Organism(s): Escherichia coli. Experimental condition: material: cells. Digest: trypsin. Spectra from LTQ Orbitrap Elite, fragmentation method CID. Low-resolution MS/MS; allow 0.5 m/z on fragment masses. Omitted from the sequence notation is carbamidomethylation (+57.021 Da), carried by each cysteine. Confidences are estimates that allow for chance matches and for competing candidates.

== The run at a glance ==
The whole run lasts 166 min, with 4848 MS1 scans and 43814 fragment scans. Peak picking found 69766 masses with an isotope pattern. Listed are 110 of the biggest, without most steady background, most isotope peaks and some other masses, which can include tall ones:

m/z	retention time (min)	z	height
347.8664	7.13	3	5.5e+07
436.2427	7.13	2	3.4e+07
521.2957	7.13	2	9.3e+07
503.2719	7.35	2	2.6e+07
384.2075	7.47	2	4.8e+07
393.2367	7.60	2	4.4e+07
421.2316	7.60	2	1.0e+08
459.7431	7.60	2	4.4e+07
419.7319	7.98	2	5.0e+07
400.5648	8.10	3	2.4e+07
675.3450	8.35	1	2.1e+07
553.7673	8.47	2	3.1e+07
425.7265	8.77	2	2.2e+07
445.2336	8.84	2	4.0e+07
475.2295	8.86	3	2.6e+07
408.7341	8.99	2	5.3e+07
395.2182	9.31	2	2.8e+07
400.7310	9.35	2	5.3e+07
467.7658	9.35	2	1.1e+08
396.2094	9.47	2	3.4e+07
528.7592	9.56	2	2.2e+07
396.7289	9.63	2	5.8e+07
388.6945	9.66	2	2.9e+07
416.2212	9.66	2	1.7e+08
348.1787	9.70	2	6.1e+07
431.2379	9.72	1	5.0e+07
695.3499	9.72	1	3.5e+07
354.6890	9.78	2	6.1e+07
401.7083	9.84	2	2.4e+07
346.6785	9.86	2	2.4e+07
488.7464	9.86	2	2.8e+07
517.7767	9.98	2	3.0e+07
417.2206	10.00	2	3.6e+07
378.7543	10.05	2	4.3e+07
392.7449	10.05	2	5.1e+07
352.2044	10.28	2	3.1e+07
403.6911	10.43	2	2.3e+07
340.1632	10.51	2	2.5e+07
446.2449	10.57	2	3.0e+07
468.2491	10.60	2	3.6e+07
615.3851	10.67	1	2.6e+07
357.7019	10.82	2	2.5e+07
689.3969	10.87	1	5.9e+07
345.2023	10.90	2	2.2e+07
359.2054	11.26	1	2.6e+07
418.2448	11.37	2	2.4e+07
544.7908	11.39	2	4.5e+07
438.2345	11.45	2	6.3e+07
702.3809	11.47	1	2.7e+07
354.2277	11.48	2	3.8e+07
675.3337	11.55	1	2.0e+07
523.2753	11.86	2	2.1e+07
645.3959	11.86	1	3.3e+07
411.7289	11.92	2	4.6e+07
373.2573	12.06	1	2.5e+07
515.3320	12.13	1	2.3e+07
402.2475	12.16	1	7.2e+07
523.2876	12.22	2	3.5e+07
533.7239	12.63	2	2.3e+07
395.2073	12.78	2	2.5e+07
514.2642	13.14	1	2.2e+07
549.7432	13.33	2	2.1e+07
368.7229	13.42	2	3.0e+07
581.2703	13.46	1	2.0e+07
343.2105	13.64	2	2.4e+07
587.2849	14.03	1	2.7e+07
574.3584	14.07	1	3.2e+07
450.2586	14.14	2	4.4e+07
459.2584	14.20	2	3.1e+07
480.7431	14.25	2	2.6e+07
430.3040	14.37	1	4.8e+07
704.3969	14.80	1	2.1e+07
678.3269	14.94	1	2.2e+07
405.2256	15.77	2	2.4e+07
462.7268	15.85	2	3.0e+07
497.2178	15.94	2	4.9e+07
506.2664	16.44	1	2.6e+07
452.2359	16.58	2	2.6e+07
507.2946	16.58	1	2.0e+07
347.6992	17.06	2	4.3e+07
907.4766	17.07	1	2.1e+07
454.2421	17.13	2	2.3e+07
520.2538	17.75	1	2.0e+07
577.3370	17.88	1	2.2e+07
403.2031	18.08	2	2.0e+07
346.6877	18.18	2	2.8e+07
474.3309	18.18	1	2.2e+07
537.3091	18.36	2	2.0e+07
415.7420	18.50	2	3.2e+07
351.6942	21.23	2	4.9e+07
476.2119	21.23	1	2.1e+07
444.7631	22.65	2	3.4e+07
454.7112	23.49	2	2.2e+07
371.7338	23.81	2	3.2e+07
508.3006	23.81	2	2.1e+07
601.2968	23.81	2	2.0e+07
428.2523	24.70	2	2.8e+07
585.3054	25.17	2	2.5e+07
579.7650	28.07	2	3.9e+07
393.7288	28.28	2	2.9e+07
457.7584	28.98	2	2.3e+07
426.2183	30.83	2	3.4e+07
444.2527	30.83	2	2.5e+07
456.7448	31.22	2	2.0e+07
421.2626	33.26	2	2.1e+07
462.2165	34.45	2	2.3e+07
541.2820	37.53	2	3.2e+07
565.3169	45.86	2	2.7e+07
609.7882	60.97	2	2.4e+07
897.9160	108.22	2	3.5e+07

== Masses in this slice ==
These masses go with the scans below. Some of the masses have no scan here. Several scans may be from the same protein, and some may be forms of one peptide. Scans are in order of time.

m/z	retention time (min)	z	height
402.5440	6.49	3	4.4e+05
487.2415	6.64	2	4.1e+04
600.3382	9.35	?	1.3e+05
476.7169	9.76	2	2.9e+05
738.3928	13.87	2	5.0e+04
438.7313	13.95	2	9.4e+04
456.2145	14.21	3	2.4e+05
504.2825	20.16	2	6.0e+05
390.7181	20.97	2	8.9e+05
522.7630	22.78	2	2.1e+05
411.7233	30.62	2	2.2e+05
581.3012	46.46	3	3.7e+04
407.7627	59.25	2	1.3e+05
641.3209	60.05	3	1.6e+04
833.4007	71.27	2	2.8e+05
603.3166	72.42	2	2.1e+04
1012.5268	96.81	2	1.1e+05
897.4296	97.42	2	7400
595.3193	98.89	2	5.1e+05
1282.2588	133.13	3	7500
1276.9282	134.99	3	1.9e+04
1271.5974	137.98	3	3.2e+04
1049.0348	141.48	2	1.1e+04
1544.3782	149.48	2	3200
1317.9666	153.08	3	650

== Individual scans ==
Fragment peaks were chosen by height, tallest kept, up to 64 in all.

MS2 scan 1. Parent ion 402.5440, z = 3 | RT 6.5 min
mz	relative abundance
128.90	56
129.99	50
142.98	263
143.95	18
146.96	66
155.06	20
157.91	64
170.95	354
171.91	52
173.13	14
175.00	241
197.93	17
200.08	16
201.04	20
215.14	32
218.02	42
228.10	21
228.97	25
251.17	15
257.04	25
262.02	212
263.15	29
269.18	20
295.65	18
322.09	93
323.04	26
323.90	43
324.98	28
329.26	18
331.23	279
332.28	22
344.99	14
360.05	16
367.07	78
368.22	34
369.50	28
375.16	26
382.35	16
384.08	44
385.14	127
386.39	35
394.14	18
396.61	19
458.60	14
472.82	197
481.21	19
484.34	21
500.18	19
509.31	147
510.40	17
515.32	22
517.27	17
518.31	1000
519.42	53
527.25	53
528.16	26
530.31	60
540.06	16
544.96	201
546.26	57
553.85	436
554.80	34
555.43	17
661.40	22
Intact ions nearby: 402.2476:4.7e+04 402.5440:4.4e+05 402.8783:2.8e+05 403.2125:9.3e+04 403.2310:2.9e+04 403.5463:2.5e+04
Proposed peptide: VAGTTDKRDDK
Conf.: 99%
Protein: Ferrichrome outer membrane transporter/phage receptor (fhuA, P06971)
Fragment assignments:
518.31,y9²⁺
553.85,y10²⁺
170.95,b2
331.23,y5²⁺
142.98,a2
262.02,y2
544.96,b6 or y10-H2O²⁺
472.82,b9²⁺
509.31,y9-H2O²⁺
322.09,y5-H2O²⁺
146.96,y1
530.31,b10²⁺
228.10,b3

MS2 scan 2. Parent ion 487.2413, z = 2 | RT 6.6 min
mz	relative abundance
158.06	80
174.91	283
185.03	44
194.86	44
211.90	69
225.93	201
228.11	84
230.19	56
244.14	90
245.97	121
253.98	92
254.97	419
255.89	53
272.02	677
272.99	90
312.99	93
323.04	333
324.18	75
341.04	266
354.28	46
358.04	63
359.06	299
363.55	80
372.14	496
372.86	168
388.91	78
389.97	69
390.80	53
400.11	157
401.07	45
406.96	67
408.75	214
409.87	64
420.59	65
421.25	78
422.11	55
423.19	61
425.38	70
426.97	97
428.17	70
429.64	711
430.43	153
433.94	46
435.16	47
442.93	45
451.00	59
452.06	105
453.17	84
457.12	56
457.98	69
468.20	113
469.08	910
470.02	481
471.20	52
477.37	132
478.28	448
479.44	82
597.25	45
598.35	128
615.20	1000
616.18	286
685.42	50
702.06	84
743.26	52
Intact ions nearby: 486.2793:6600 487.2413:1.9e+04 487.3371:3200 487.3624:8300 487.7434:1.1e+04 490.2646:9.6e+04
Proposed peptide: DDKQSQPR
Conf.: 99%
Protein: Uncharacterized tRNA/rRNA methyltransferase YfiF (yfiF, P0AGJ6)
Fragment assignments:
615.20,y5
469.08,b4-H2O
429.64,y7²⁺
272.02,y2
372.14,y6²⁺
478.28,prec-H2O²⁺
359.06,b3
616.18,y5 isotope
174.91,y1
341.04,b3-H2O
400.11,y3
253.98,y2-H2O
244.14,y4²⁺ or b4²⁺
702.06,b6
158.06,y1-NH3
743.26,y6
401.07,y3 isotope
597.25,y5-H2O

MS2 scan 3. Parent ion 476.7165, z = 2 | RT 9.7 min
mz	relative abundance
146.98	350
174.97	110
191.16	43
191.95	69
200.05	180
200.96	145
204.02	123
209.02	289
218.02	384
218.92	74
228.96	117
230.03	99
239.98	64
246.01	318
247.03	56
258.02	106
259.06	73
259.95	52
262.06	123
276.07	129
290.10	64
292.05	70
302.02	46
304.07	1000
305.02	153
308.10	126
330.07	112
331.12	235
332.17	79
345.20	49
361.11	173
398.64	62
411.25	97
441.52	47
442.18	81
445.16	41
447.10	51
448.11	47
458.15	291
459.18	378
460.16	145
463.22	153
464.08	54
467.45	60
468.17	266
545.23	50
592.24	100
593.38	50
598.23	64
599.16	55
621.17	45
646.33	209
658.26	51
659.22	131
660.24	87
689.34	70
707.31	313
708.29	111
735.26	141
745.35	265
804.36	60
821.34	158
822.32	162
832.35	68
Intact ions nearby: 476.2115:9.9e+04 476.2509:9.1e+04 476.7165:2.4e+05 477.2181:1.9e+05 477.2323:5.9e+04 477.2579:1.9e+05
Proposed peptide: MNDEMKGK
Conf.: 99%
Protein: Uncharacterized tRNA/rRNA methyltransferase YfiF (yfiF, P0AGJ6)
Fragment assignments:
218.02,a2
146.98,y1
246.01,b2
707.31,y6
361.11,b3
821.34,y7
463.22,y4
204.02,y2
228.96,b2-NH3
708.29,y6 isotope
592.24,y5
411.25,y7²⁺
332.17,y3
689.34,y6-H2O
804.36,y7-NH3
464.08,y4 isotope
593.38,y5 isotope
621.17,b5

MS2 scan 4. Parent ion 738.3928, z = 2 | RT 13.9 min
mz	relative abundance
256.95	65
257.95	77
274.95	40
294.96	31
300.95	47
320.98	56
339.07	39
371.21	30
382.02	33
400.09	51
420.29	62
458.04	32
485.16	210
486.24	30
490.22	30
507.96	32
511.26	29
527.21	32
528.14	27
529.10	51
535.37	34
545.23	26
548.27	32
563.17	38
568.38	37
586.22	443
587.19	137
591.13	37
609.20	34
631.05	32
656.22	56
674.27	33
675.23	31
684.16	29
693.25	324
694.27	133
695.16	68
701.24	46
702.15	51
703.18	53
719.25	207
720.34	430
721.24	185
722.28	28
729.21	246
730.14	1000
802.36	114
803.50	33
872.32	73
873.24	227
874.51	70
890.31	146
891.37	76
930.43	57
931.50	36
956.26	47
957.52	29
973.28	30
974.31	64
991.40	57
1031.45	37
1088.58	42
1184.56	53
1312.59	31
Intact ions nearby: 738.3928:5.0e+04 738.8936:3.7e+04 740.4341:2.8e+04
Proposed peptide: QSATGTKTDTPIQK
Conf.: 99%
Protein: Ferrichrome outer membrane transporter/phage receptor (fhuA, P06971)
Fragment assignments:
730.14,prec-NH3²⁺
586.22,y5
729.21,prec-H2O²⁺
873.24,b9-NH3
485.16,y4
890.31,b9
587.19,y5 isotope
802.36,y7
891.37,b9 isotope
872.32,b9-H2O
974.31,b10-NH3
991.40,b10
930.43,y8
656.22,b7-H2O
1184.56,b12-NH3
529.10,b6-NH3
701.24,y6
274.95,y2
1031.45,y9
931.50,y8 isotope
803.50,y7 isotope
674.27,b7
1312.59,b13-NH3
973.28,b10-H2O
486.24,y4 isotope

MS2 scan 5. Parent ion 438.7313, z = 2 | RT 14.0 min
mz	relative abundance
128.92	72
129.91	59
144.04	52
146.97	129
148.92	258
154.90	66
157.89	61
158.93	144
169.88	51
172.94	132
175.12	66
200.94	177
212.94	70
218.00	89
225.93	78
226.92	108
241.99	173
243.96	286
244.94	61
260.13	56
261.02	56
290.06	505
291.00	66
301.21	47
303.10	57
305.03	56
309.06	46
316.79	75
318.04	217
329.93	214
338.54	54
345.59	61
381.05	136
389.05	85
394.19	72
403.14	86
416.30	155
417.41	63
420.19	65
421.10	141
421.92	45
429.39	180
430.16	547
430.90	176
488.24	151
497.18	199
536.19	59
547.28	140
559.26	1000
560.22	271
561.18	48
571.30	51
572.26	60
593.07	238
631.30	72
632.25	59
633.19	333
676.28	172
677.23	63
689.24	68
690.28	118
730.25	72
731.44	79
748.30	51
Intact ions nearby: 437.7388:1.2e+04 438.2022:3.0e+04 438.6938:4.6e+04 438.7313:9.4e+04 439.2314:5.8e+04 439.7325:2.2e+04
Proposed peptide: WMAANRK
Conf.: 99%
Protein: Uncharacterized tRNA/rRNA methyltransferase YfiF (yfiF, P0AGJ6)
Fragment assignments:
559.26,y5
290.06,a2
560.22,y5 isotope
318.04,b2
488.24,y4
146.97,y1
690.28,y6
389.05,b3
730.25,b6
345.59,y6²⁺
303.10,y2

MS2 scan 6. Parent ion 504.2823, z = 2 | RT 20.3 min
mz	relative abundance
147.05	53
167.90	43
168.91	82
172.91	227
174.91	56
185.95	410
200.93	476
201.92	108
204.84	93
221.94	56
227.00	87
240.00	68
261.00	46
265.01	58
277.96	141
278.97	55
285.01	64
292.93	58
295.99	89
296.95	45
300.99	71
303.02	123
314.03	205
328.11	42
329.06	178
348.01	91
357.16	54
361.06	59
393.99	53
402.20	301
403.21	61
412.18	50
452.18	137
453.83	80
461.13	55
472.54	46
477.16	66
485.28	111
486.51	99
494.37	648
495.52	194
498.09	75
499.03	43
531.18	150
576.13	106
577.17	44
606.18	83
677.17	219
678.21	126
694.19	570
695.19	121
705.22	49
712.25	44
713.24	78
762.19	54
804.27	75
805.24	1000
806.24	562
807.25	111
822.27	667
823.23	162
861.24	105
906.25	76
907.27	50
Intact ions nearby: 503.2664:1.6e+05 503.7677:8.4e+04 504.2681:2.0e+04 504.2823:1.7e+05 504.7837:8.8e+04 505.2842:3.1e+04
Proposed peptide: GKQYEVGVK
Conf.: 99%
Protein: Ferrichrome outer membrane transporter/phage receptor (fhuA, P06971)
Fragment assignments:
805.24,y7-NH3
822.27,y7
694.19,y6
806.24,y7-NH3 isotope
185.95,b2
402.20,y4
677.17,y6-NH3 or a6
314.03,b3
823.23,y7 isotope
531.18,y5
303.02,y3
695.19,y6 isotope
861.24,b8
348.01,y6²⁺
295.99,b3-H2O
606.18,b5
168.91,b2-NH3
804.27,y7-H2O
477.16,b4
285.01,y3-H2O
403.21,y4 isotope
762.19,b7
147.05,y1
705.22,b6
167.90,b2-H2O

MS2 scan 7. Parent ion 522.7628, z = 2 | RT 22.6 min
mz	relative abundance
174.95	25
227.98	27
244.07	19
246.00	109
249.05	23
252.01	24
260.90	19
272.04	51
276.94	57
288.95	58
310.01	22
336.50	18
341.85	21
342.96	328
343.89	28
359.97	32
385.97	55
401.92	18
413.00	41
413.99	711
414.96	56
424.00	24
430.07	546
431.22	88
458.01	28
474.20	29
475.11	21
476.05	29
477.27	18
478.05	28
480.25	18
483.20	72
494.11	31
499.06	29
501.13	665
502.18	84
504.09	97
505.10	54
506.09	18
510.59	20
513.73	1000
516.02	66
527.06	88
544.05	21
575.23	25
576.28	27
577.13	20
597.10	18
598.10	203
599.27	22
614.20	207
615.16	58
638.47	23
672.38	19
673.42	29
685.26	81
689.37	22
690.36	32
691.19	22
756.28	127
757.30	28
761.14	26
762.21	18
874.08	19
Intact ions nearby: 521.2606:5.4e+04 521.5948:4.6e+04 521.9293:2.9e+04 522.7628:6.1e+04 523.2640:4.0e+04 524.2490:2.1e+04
Proposed peptide: QCAALAPADK
Conf.: 99%
Protein: Ferrichrome outer membrane transporter/phage receptor (fhuA, P06971)
Fragment assignments:
513.73,prec-H2O²⁺
413.99,b4-NH3
501.13,y5
430.07,y4
342.96,b3-NH3 or y7²⁺
614.20,y6
598.10,b6-NH3
756.28,y8
527.06,b5-NH3
431.22,y4 isotope
502.18,y5 isotope
685.26,y7
483.20,y5-H2O
288.95,b2
414.96,b4-NH3 isotope
272.04,b2-NH3
359.97,b3
757.30,y8 isotope
599.27,b6-NH3 isotope
544.05,b5

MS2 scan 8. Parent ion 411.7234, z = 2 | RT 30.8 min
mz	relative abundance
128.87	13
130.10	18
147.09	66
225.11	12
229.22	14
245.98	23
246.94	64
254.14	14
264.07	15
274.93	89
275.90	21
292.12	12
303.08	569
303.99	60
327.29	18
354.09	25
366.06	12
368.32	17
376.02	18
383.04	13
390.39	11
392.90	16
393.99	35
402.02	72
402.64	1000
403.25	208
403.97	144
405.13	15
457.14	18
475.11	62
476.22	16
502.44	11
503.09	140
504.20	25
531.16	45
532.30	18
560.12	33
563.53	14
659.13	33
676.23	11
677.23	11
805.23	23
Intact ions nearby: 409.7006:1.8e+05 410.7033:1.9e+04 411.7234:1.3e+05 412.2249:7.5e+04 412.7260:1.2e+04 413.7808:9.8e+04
Against scan 6, this peptide measures about 185.12 Da lighter. Recurring here: that scan's y1, y3, y4 and y5.
Proposed peptide: QYEVGVK
Conf.: 99%
Protein: Ferrichrome outer membrane transporter/phage receptor (fhuA, P06971)
Fragment assignments:
402.64,prec-H2O²⁺
303.08,y3
403.97,b3-NH3
503.09,b4-NH3
274.93,b2-NH3
402.02,y4
147.09,y1
531.16,y5
560.12,b5-NH3
659.13,b6-NH3
504.20,b4-NH3 isotope
245.98,y2
532.30,y5 isotope
405.13,b3-NH3 isotope

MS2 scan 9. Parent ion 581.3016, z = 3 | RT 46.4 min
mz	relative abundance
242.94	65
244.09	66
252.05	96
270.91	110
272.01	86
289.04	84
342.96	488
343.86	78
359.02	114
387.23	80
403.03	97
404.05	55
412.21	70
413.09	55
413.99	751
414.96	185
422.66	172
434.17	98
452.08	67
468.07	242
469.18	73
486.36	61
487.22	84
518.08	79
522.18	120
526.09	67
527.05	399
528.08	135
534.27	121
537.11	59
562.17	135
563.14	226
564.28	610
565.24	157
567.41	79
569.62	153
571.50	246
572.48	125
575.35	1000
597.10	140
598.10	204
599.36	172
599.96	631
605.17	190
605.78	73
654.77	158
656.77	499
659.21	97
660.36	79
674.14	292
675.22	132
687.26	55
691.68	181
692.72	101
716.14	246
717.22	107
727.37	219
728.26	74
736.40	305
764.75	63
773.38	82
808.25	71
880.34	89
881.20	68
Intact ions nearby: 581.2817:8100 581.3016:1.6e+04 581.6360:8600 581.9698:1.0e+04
Proposed peptide: QCAALAPADKGHYLAR
Conf.: 99%
Protein: Ferrichrome outer membrane transporter/phage receptor (fhuA, P06971)
Fragment assignments:
575.35,prec-H2O³⁺
599.96,y11²⁺
564.28,y10²⁺
656.77,y12²⁺
727.37,y14²⁺
522.18,y4
359.02,y3 or y6²⁺
659.21,y5
289.04,b2

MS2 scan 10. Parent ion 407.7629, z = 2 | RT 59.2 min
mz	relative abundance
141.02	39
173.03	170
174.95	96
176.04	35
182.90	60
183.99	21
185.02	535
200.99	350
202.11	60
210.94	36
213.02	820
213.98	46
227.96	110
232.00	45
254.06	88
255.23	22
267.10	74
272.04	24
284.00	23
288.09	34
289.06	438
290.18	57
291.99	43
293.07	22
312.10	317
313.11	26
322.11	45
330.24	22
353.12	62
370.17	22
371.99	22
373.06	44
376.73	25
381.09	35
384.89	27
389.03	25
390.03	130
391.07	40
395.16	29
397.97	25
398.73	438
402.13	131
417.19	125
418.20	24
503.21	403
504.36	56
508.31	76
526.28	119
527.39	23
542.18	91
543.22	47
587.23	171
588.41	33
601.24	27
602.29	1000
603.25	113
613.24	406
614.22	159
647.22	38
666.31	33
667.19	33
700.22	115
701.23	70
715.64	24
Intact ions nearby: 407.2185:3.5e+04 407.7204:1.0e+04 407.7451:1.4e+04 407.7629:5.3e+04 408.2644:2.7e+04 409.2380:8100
Proposed peptide: VLVTLGGR
Conf.: 99%
Protein: Ferrichrome outer membrane transporter/phage receptor (fhuA, P06971)
Fragment assignments:
602.29,y6
213.02,b2
185.02,a2
398.73,prec-H2O²⁺
289.06,y3
503.21,y5
312.10,b3
402.13,y4
526.28,b5
603.25,y6 isotope
174.95,y1
508.31,b5-H2O
504.36,y5 isotope
232.00,y2
395.16,b4-H2O
272.04,y3-NH3
527.39,b5 isotope

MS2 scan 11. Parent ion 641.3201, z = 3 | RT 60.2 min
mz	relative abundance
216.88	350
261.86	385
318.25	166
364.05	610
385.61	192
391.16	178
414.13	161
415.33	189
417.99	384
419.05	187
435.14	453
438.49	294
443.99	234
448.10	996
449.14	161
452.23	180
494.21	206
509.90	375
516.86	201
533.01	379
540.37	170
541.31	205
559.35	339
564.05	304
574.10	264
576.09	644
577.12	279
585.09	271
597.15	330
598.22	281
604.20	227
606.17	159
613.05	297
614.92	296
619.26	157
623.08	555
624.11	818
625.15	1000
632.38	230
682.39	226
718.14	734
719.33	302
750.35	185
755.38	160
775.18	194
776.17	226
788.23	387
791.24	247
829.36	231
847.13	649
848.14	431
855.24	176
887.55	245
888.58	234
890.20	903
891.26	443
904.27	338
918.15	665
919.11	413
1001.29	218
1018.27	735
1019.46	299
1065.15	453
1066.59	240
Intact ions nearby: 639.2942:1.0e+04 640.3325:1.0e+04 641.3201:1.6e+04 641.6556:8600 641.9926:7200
Proposed peptide: QKQTGVYVQDQAQWDK
Conf.: 99%
Protein: Ferrichrome outer membrane transporter/phage receptor (fhuA, P06971)
Fragment assignments:
625.15,b6-NH3
448.10,y3
890.20,y7
1018.27,y8
576.09,y4
891.26,y7 isotope
788.23,b7-NH3
261.86,y2
509.90,y8²⁺
559.35,y9²⁺
904.27,b8
1019.46,y8 isotope
577.12,y4 isotope
574.10,b10²⁺
1001.29,y8-NH3
516.86,b9²⁺
775.18,y6
449.14,y3 isotope

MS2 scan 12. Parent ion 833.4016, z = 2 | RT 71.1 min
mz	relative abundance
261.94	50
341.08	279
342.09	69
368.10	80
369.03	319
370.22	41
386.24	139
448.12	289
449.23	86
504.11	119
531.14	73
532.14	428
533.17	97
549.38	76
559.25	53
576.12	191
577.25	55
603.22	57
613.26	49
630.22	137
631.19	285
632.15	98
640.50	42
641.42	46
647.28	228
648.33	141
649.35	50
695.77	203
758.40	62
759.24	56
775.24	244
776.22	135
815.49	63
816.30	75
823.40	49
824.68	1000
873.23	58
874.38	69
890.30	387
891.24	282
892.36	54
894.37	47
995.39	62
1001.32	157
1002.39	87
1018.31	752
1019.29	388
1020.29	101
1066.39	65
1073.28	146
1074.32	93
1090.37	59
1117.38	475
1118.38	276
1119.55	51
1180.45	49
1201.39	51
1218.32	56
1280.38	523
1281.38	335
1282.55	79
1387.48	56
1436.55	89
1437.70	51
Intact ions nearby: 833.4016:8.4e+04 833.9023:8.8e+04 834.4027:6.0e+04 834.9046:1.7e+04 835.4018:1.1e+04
Relative to scan 11, this peptide measures about 256.15 Da lighter. Shared peaks include that scan's y2, y3, y4, y6, y7 and y8.
Proposed peptide: QTGVYVQDQAQWDK
Conf.: 99%
Protein: Ferrichrome outer membrane transporter/phage receptor (fhuA, P06971)
Fragment assignments:
824.68,prec-H2O²⁺
1018.31,y8
1280.38,y10
1117.38,y9
532.14,b5-NH3
890.30,y7
1281.38,y10 isotope
369.03,b4-NH3
448.12,y3
631.19,b6-NH3
1118.38,y9 isotope
775.24,y6
647.28,y5
576.12,y4
1001.32,b9-H2O or y8-NH3
1073.28,b10-NH3
386.24,b4
630.22,b6-H2O
632.15,b6-NH3 isotope
533.17,b5-NH3 isotope
1074.32,b10-NH3 isotope
1436.55,y12
449.23,y3 isotope
368.10,b4-H2O
531.14,b5-H2O
874.38,b8-NH3
1090.37,b10
1218.32,b11
1387.48,b12-NH3
577.25,y4 isotope
1201.39,b11-NH3
1437.70,y12 isotope
261.94,y2
370.22,b4-NH3 isotope

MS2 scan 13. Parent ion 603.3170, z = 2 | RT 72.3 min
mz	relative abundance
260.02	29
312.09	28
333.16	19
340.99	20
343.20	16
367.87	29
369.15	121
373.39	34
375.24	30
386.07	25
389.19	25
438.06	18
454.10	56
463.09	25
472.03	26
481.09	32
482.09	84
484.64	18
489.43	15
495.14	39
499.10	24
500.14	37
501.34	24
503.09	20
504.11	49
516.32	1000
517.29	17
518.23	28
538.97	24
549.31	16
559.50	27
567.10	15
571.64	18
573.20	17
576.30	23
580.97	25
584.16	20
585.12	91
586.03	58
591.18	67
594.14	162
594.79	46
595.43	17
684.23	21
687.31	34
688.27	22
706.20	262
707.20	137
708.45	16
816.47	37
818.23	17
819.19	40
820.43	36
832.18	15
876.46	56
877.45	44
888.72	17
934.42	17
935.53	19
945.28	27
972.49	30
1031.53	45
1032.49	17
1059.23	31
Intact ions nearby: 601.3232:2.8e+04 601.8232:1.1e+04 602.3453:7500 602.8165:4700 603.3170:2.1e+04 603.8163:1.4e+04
Proposed peptide: SSPGGLLNM[+15.9949]VSK
Conf.: 99%
Protein: Ferrichrome outer membrane transporter/phage receptor (fhuA, P06971)
Fragment assignments:
516.32,y10²⁺
369.15,b5-NH3
482.09,b6-NH3
481.09,b6-H2O
972.49,b10
386.07,b5
499.10,b6
576.30,y5-H2O

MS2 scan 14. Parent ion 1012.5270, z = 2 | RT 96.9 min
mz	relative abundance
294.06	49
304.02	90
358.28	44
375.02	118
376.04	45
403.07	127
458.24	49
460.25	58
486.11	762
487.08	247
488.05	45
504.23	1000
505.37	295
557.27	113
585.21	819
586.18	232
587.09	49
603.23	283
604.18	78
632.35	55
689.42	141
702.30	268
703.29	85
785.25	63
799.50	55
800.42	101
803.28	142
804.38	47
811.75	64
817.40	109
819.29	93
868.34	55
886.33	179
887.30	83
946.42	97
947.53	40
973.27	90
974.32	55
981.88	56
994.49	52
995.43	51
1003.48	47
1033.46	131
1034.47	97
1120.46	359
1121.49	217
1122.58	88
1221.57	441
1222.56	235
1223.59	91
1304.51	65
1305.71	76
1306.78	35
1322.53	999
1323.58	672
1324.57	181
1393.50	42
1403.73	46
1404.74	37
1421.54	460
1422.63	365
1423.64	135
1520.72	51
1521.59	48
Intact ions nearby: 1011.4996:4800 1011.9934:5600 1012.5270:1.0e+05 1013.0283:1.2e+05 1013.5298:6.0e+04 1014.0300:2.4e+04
Proposed peptide: [-17.0265]-QAGYTVVTTSSEQGKPLFK
Conf.: 99%
Protein: Uncharacterized tRNA/rRNA methyltransferase YfiF (yfiF, P0AGJ6)
Fragment assignments:
504.23,y4
1322.53,y12
585.21,b6-H2O
486.11,b5-H2O
1323.58,y12 isotope
1421.54,y13
1221.57,y11
1422.63,y13 isotope
1120.46,y10
505.37,y4 isotope
603.23,b6
702.30,b7
1222.56,y11 isotope
1121.49,y10 isotope
886.33,b9-H2O
803.28,b8
689.42,y6
1033.46,y9
403.07,b4
375.02,a4
817.40,y7
800.42,y7-NH3
1034.47,y9 isotope
946.42,y8
703.29,b7 isotope
604.18,b6 isotope
1305.71,y12-NH3
1304.51,y12-H2O
785.25,b8-H2O
632.35,y5
799.50,y7-H2O
294.06,y2
804.38,b8 isotope
1003.48,prec-H2O²⁺
1403.73,y13-H2O
947.53,y8 isotope
1306.78,y12-NH3 isotope

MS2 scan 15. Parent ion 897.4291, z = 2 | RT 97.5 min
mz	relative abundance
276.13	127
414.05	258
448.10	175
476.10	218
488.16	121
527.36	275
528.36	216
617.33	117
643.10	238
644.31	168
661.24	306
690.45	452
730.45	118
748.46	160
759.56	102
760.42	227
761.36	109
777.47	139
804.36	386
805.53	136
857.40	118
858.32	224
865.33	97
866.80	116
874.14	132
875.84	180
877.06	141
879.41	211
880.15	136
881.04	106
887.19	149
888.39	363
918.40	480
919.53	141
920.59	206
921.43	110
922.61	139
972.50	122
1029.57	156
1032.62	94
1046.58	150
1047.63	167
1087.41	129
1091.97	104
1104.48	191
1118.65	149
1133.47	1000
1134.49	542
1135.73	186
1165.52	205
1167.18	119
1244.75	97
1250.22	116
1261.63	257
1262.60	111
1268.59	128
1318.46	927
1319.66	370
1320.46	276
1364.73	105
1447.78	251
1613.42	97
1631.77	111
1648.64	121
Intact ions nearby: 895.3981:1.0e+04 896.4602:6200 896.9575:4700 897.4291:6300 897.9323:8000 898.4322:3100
Proposed peptide: GFAAEGQSQNNYLN[-17.0265]GLK
Conf.: 70%
Protein: Ferrichrome outer membrane transporter/phage receptor (fhuA, P06971), if the peptide is right
Fragment assignments:
1133.47,y10
1318.46,y12
1134.49,y10 isotope
918.40,y8
690.45,y6
804.36,y7
888.39,prec-H2O²⁺
661.24,b7
527.36,y5
414.05,y4
1261.63,y11
1447.78,y13
643.10,b7-H2O
858.32,b9-H2O
476.10,b5
1104.48,b11
448.10,a5
748.46,b8
1046.58,y9
919.53,y8 isotope
805.53,y7 isotope
1087.41,b11-NH3
276.13,b3
972.50,b10-H2O
1262.60,y11 isotope

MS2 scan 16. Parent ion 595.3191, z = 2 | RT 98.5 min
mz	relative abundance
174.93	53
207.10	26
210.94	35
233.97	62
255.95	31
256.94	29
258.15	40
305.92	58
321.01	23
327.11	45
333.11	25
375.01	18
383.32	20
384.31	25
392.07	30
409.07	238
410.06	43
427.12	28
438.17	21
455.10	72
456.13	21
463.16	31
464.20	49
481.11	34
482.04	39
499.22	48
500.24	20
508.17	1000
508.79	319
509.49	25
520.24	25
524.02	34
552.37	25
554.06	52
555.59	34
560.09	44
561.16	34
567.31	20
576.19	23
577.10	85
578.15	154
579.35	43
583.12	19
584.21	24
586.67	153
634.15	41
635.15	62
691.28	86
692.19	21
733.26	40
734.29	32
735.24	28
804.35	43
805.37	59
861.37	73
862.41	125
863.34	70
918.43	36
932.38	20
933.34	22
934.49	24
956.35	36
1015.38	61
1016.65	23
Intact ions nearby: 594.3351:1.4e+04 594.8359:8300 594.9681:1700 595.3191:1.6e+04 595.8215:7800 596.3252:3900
Proposed peptide: SSPGGLLNMVSK
Conf.: 99%
Protein: Ferrichrome outer membrane transporter/phage receptor (fhuA, P06971)
Fragment assignments:
508.17,y10²⁺
578.15,y5
691.28,y6
861.37,y8
233.97,y2
174.93,b2
464.20,y4
579.35,y5 isotope
804.35,y7
956.35,b10
918.43,y9
481.11,b6-H2O
333.11,y3
584.21,a7
692.19,y6 isotope

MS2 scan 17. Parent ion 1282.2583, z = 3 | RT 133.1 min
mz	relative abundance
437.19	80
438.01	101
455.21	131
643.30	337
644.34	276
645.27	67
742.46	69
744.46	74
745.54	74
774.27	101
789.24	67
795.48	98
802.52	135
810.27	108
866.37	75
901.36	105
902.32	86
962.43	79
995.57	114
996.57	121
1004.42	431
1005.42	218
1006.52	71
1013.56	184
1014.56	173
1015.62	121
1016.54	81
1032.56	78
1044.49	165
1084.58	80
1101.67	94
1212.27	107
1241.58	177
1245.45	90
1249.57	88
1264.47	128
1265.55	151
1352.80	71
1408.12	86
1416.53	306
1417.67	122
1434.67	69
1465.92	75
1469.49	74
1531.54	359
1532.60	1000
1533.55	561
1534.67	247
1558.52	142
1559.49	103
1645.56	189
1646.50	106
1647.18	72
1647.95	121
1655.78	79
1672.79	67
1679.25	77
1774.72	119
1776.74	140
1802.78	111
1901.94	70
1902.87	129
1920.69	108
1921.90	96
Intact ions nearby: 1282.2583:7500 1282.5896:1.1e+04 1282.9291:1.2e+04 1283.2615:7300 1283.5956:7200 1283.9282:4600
Proposed peptide: NGTTVQQWVSQAGAQDCVLALENESNPHNLGGM[+15.9949]M[+15.9949]R
Conf.: 90%
Protein: Uncharacterized tRNA/rRNA methyltransferase YfiF (yfiF, P0AGJ6)
Fragment assignments:
1416.53,y26²⁺
1013.56,b19-H2O²⁺
1044.49,y9
1558.52,y28²⁺
455.21,b5-H2O
996.57,b9-H2O
810.27,y7
901.36,y16²⁺
1101.67,b10
1245.45,y11
1084.58,b10-NH3
1465.92,y27²⁺

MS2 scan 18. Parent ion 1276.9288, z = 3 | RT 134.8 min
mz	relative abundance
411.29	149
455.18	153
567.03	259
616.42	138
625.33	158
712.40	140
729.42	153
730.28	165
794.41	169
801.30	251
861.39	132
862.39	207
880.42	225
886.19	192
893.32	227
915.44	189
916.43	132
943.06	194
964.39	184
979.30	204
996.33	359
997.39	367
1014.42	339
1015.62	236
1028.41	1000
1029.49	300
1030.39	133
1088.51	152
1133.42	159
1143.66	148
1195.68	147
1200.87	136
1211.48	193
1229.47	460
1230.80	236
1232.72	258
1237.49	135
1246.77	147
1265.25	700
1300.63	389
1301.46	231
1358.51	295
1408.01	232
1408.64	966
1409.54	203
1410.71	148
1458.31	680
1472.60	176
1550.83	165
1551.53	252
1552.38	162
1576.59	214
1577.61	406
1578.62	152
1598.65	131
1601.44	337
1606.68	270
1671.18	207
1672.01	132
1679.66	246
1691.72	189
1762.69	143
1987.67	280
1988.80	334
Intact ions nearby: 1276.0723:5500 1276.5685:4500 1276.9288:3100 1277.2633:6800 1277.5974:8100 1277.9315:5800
Proposed peptide: NGTTVQQWVSQAGAQDCVLALENESNPHNLGGM[+15.9949]MR
Conf.: 50%
Close rivals: NGTTVQQWVSQAGAQDCVLALENESNPHNLGGMM[+15.9949]R, 40%
Too few site-determining ions to place the modification firmly.
Protein: Uncharacterized tRNA/rRNA methyltransferase YfiF (yfiF, P0AGJ6)
Fragment assignments, taking the likeliest candidate:
1028.41,y9
1265.25,y23²⁺
1229.47,y11 or b11
997.39,b9-NH3
996.33,b9-H2O
1014.42,b9
1601.44,y14
1029.49,y9 isotope
1358.51,y12
567.03,y5
801.30,y14²⁺ or y21³⁺
1679.66,b32-H2O²⁺
1408.01,y26²⁺
893.32,y16²⁺
1211.48,b11-H2O or y11-H2O
915.44,b8
1472.60,y13
794.41,y7
1550.83,y28²⁺
455.18,b5-H2O
729.42,b7
1762.69,b33²⁺
1200.87,y21²⁺

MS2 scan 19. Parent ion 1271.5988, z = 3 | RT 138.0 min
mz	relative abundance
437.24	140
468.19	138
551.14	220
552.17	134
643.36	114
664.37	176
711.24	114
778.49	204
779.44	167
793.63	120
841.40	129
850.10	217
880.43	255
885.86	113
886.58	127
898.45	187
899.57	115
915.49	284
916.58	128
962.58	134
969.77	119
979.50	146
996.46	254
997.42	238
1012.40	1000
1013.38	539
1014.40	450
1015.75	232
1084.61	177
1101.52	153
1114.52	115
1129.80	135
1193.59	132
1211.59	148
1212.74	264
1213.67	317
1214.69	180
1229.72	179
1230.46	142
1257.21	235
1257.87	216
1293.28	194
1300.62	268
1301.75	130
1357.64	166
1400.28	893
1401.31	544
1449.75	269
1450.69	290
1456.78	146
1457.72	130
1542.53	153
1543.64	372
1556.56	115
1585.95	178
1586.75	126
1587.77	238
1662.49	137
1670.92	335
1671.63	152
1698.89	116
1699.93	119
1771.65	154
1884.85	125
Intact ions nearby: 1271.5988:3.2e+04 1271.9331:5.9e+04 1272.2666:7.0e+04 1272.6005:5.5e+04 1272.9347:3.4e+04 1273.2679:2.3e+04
Relative to scan 17, the neutral mass is about 31.98 Da lighter. Recurring here: that scan's b10. Moved by the same mass, divided by the ion's charge: that scan's y7 to 778.49, y9 to 1012.40, y11 to 1213.67, y26²⁺ to 1400.28.
Proposed peptide: NGTTVQQWVSQAGAQDCVLALENESNPHNLGGMMR
Conf.: 99%
Protein: Uncharacterized tRNA/rRNA methyltransferase YfiF (yfiF, P0AGJ6)
Fragment assignments:
1012.40,y9
1400.28,y26²⁺
1013.38,y9 isotope
1670.92,y30²⁺
1213.67,y11
915.49,y8 or b8
1449.75,y27²⁺ or b27²⁺
1300.62,b12 or b24²⁺
996.46,b9-H2O
1257.21,y23²⁺
551.14,y5
850.10,y15²⁺
778.49,y7
898.45,b8-NH3 or y8-NH3
1214.69,y11 isotope
1229.72,b11
1585.95,y14
1084.61,b10-NH3
664.37,y6
1357.64,b13
1101.52,b10
1671.63,b16
1211.59,b11-H2O
1456.78,y13
437.24,y3
1457.72,y13 isotope
793.63,y14²⁺
1699.93,y15 isotope
1698.89,y15
1114.52,b21²⁺ or y30³⁺

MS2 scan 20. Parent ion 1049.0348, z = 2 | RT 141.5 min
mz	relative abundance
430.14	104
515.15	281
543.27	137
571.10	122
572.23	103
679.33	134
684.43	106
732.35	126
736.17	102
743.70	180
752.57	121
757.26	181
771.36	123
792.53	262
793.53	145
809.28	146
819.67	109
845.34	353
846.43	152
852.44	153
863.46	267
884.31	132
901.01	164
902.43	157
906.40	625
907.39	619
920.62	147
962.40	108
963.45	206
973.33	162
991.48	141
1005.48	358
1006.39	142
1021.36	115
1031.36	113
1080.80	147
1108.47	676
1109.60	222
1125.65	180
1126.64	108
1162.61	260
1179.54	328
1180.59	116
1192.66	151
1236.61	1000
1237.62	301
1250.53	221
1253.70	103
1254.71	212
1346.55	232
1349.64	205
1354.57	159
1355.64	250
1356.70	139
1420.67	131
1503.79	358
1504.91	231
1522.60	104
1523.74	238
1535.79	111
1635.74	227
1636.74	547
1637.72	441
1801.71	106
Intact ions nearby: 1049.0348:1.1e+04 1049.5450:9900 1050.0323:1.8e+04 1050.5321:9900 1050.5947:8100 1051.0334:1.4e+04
Proposed peptide: SFNIPALTGAYGIIENSSSR
Conf.: 98%
Protein: Protein MalY (malY, P23256)
Fragment assignments:
1236.61,y12-NH3
1005.48,y19²⁺
1179.54,y11-NH3
1237.62,y12-NH3 isotope
792.53,y7
1635.74,y16
1125.65,y10
1354.57,y13
1192.66,b12
793.53,y7 isotope
679.33,y6
884.31,b9-NH3
1180.59,y11-NH3 isotope
1126.64,y10 isotope
962.40,y9
1253.70,y12

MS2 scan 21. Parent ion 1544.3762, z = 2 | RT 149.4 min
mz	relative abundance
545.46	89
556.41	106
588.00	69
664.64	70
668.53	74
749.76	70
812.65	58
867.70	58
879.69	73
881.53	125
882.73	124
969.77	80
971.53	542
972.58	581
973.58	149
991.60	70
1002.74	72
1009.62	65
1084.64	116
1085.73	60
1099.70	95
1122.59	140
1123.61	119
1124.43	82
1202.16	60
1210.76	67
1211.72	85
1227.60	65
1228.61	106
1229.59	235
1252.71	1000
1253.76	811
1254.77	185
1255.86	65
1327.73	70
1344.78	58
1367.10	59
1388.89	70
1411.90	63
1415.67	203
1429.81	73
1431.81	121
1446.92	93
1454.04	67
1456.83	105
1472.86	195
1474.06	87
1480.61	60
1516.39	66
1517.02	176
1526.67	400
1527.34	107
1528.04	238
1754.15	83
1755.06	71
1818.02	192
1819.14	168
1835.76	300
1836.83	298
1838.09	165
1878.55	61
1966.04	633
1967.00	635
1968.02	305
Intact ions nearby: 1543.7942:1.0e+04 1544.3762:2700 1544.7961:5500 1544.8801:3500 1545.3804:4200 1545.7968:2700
Proposed peptide: IQPIAISASGALPDTLSSLPALPSLEGLTVR
Conf.: 90%
Protein: Multicopper oxidase CueO (cueO, P36649)
Fragment assignments:
1252.71,y12
1253.76,y12 isotope
1967.00,y19 isotope
1966.04,y19
971.53,y9
1818.02,b19-H2O
1819.14,b19-H2O isotope
1122.59,b12
881.53,b9
1123.61,b12 isotope
1084.64,y10
545.46,y5
1754.15,y17
1755.06,y17 isotope
991.60,b11-H2O
1009.62,b11
1085.73,y10 isotope

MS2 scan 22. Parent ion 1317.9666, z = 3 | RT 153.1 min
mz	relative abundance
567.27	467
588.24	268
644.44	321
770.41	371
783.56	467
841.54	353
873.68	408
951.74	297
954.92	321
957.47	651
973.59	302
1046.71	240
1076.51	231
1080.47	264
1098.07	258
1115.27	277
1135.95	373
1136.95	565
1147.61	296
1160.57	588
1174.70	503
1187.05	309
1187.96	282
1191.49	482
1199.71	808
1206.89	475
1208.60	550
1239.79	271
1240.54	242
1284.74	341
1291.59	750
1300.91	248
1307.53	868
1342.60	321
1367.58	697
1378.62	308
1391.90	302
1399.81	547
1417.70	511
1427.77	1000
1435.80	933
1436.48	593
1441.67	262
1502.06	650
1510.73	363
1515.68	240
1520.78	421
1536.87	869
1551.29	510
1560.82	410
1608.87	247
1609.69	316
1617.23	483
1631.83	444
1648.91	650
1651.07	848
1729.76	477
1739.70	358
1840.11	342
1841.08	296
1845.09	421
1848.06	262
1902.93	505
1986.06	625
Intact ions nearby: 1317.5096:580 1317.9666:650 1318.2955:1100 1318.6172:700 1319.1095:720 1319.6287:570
Proposed peptide: ITGGDNDGKYYAVTVANDGTVTMATGATANATVTDANTTK selected as M+1
Conf.: 90%
Protein: Flagellin (fliC, P04949)
Fragment assignments:
1435.80,y15
1536.87,y16
1307.53,y13
1902.93,b39²⁺
1206.89,y12
1840.11,y19
1378.62,y14
1841.08,y19 isotope
1239.79,y26-H2O²⁺
1608.87,b16-NH3

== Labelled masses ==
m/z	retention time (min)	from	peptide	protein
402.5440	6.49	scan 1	VAGTTDKRDDK	fhuA
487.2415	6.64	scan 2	DDKQSQPR	yfiF
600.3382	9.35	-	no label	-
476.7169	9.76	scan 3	MNDEMKGK	yfiF
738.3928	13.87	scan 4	QSATGTKTDTPIQK	fhuA
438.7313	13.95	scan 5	WMAANRK	yfiF
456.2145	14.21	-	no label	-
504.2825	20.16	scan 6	GKQYEVGVK	fhuA
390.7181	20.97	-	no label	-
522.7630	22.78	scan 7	QCAALAPADK	fhuA
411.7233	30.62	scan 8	QYEVGVK	fhuA
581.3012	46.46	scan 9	QCAALAPADKGHYLAR	fhuA
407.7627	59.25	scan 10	VLVTLGGR	fhuA
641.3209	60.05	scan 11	QKQTGVYVQDQAQWDK	fhuA
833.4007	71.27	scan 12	QTGVYVQDQAQWDK	fhuA
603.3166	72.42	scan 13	SSPGGLLNM[+15.9949]VSK	fhuA
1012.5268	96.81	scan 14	[-17.0265]-QAGYTVVTTSSEQGKPLFK	yfiF
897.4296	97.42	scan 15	GFAAEGQSQNNYLN[-17.0265]GLK (uncertain)	fhuA, if the peptide is right
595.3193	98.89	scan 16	SSPGGLLNMVSK	fhuA
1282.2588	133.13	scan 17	NGTTVQQWVSQAGAQDCVLALENESNPHNLGGM[+15.9949]M[+15.9949]R	yfiF
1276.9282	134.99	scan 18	NGTTVQQWVSQAGAQDCVLALENESNPHNLGGM[+15.9949]MR (site uncertain)	yfiF
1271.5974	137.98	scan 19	NGTTVQQWVSQAGAQDCVLALENESNPHNLGGMMR	yfiF
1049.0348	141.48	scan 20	SFNIPALTGAYGIIENSSSR	malY
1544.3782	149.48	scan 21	IQPIAISASGALPDTLSSLPALPSLEGLTVR	cueO
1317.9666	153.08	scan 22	ITGGDNDGKYYAVTVANDGTVTMATGATANATVTDANTTK selected as M+1	fliC

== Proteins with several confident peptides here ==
- Scans 1, 4, 6, 7, 8, 9, 10, 11, 12, 13 and 16: 10 peptides of Ferrichrome outer membrane transporter/phage receptor (fhuA, P06971). These scans cover residues 65-78, 176-187, 361-376, 462-485, 497-507 and 551-559 of its 747 residues. Scan 15 may belong here too.
- Scans 2, 3, 5, 14, 17, 18 and 19: 5 peptides of Uncharacterized tRNA/rRNA methyltransferase YfiF (yfiF, P0AGJ6). These scans cover residues 1-8, 53-60, 146-152, 182-216 and 267-285 of its 345 residues.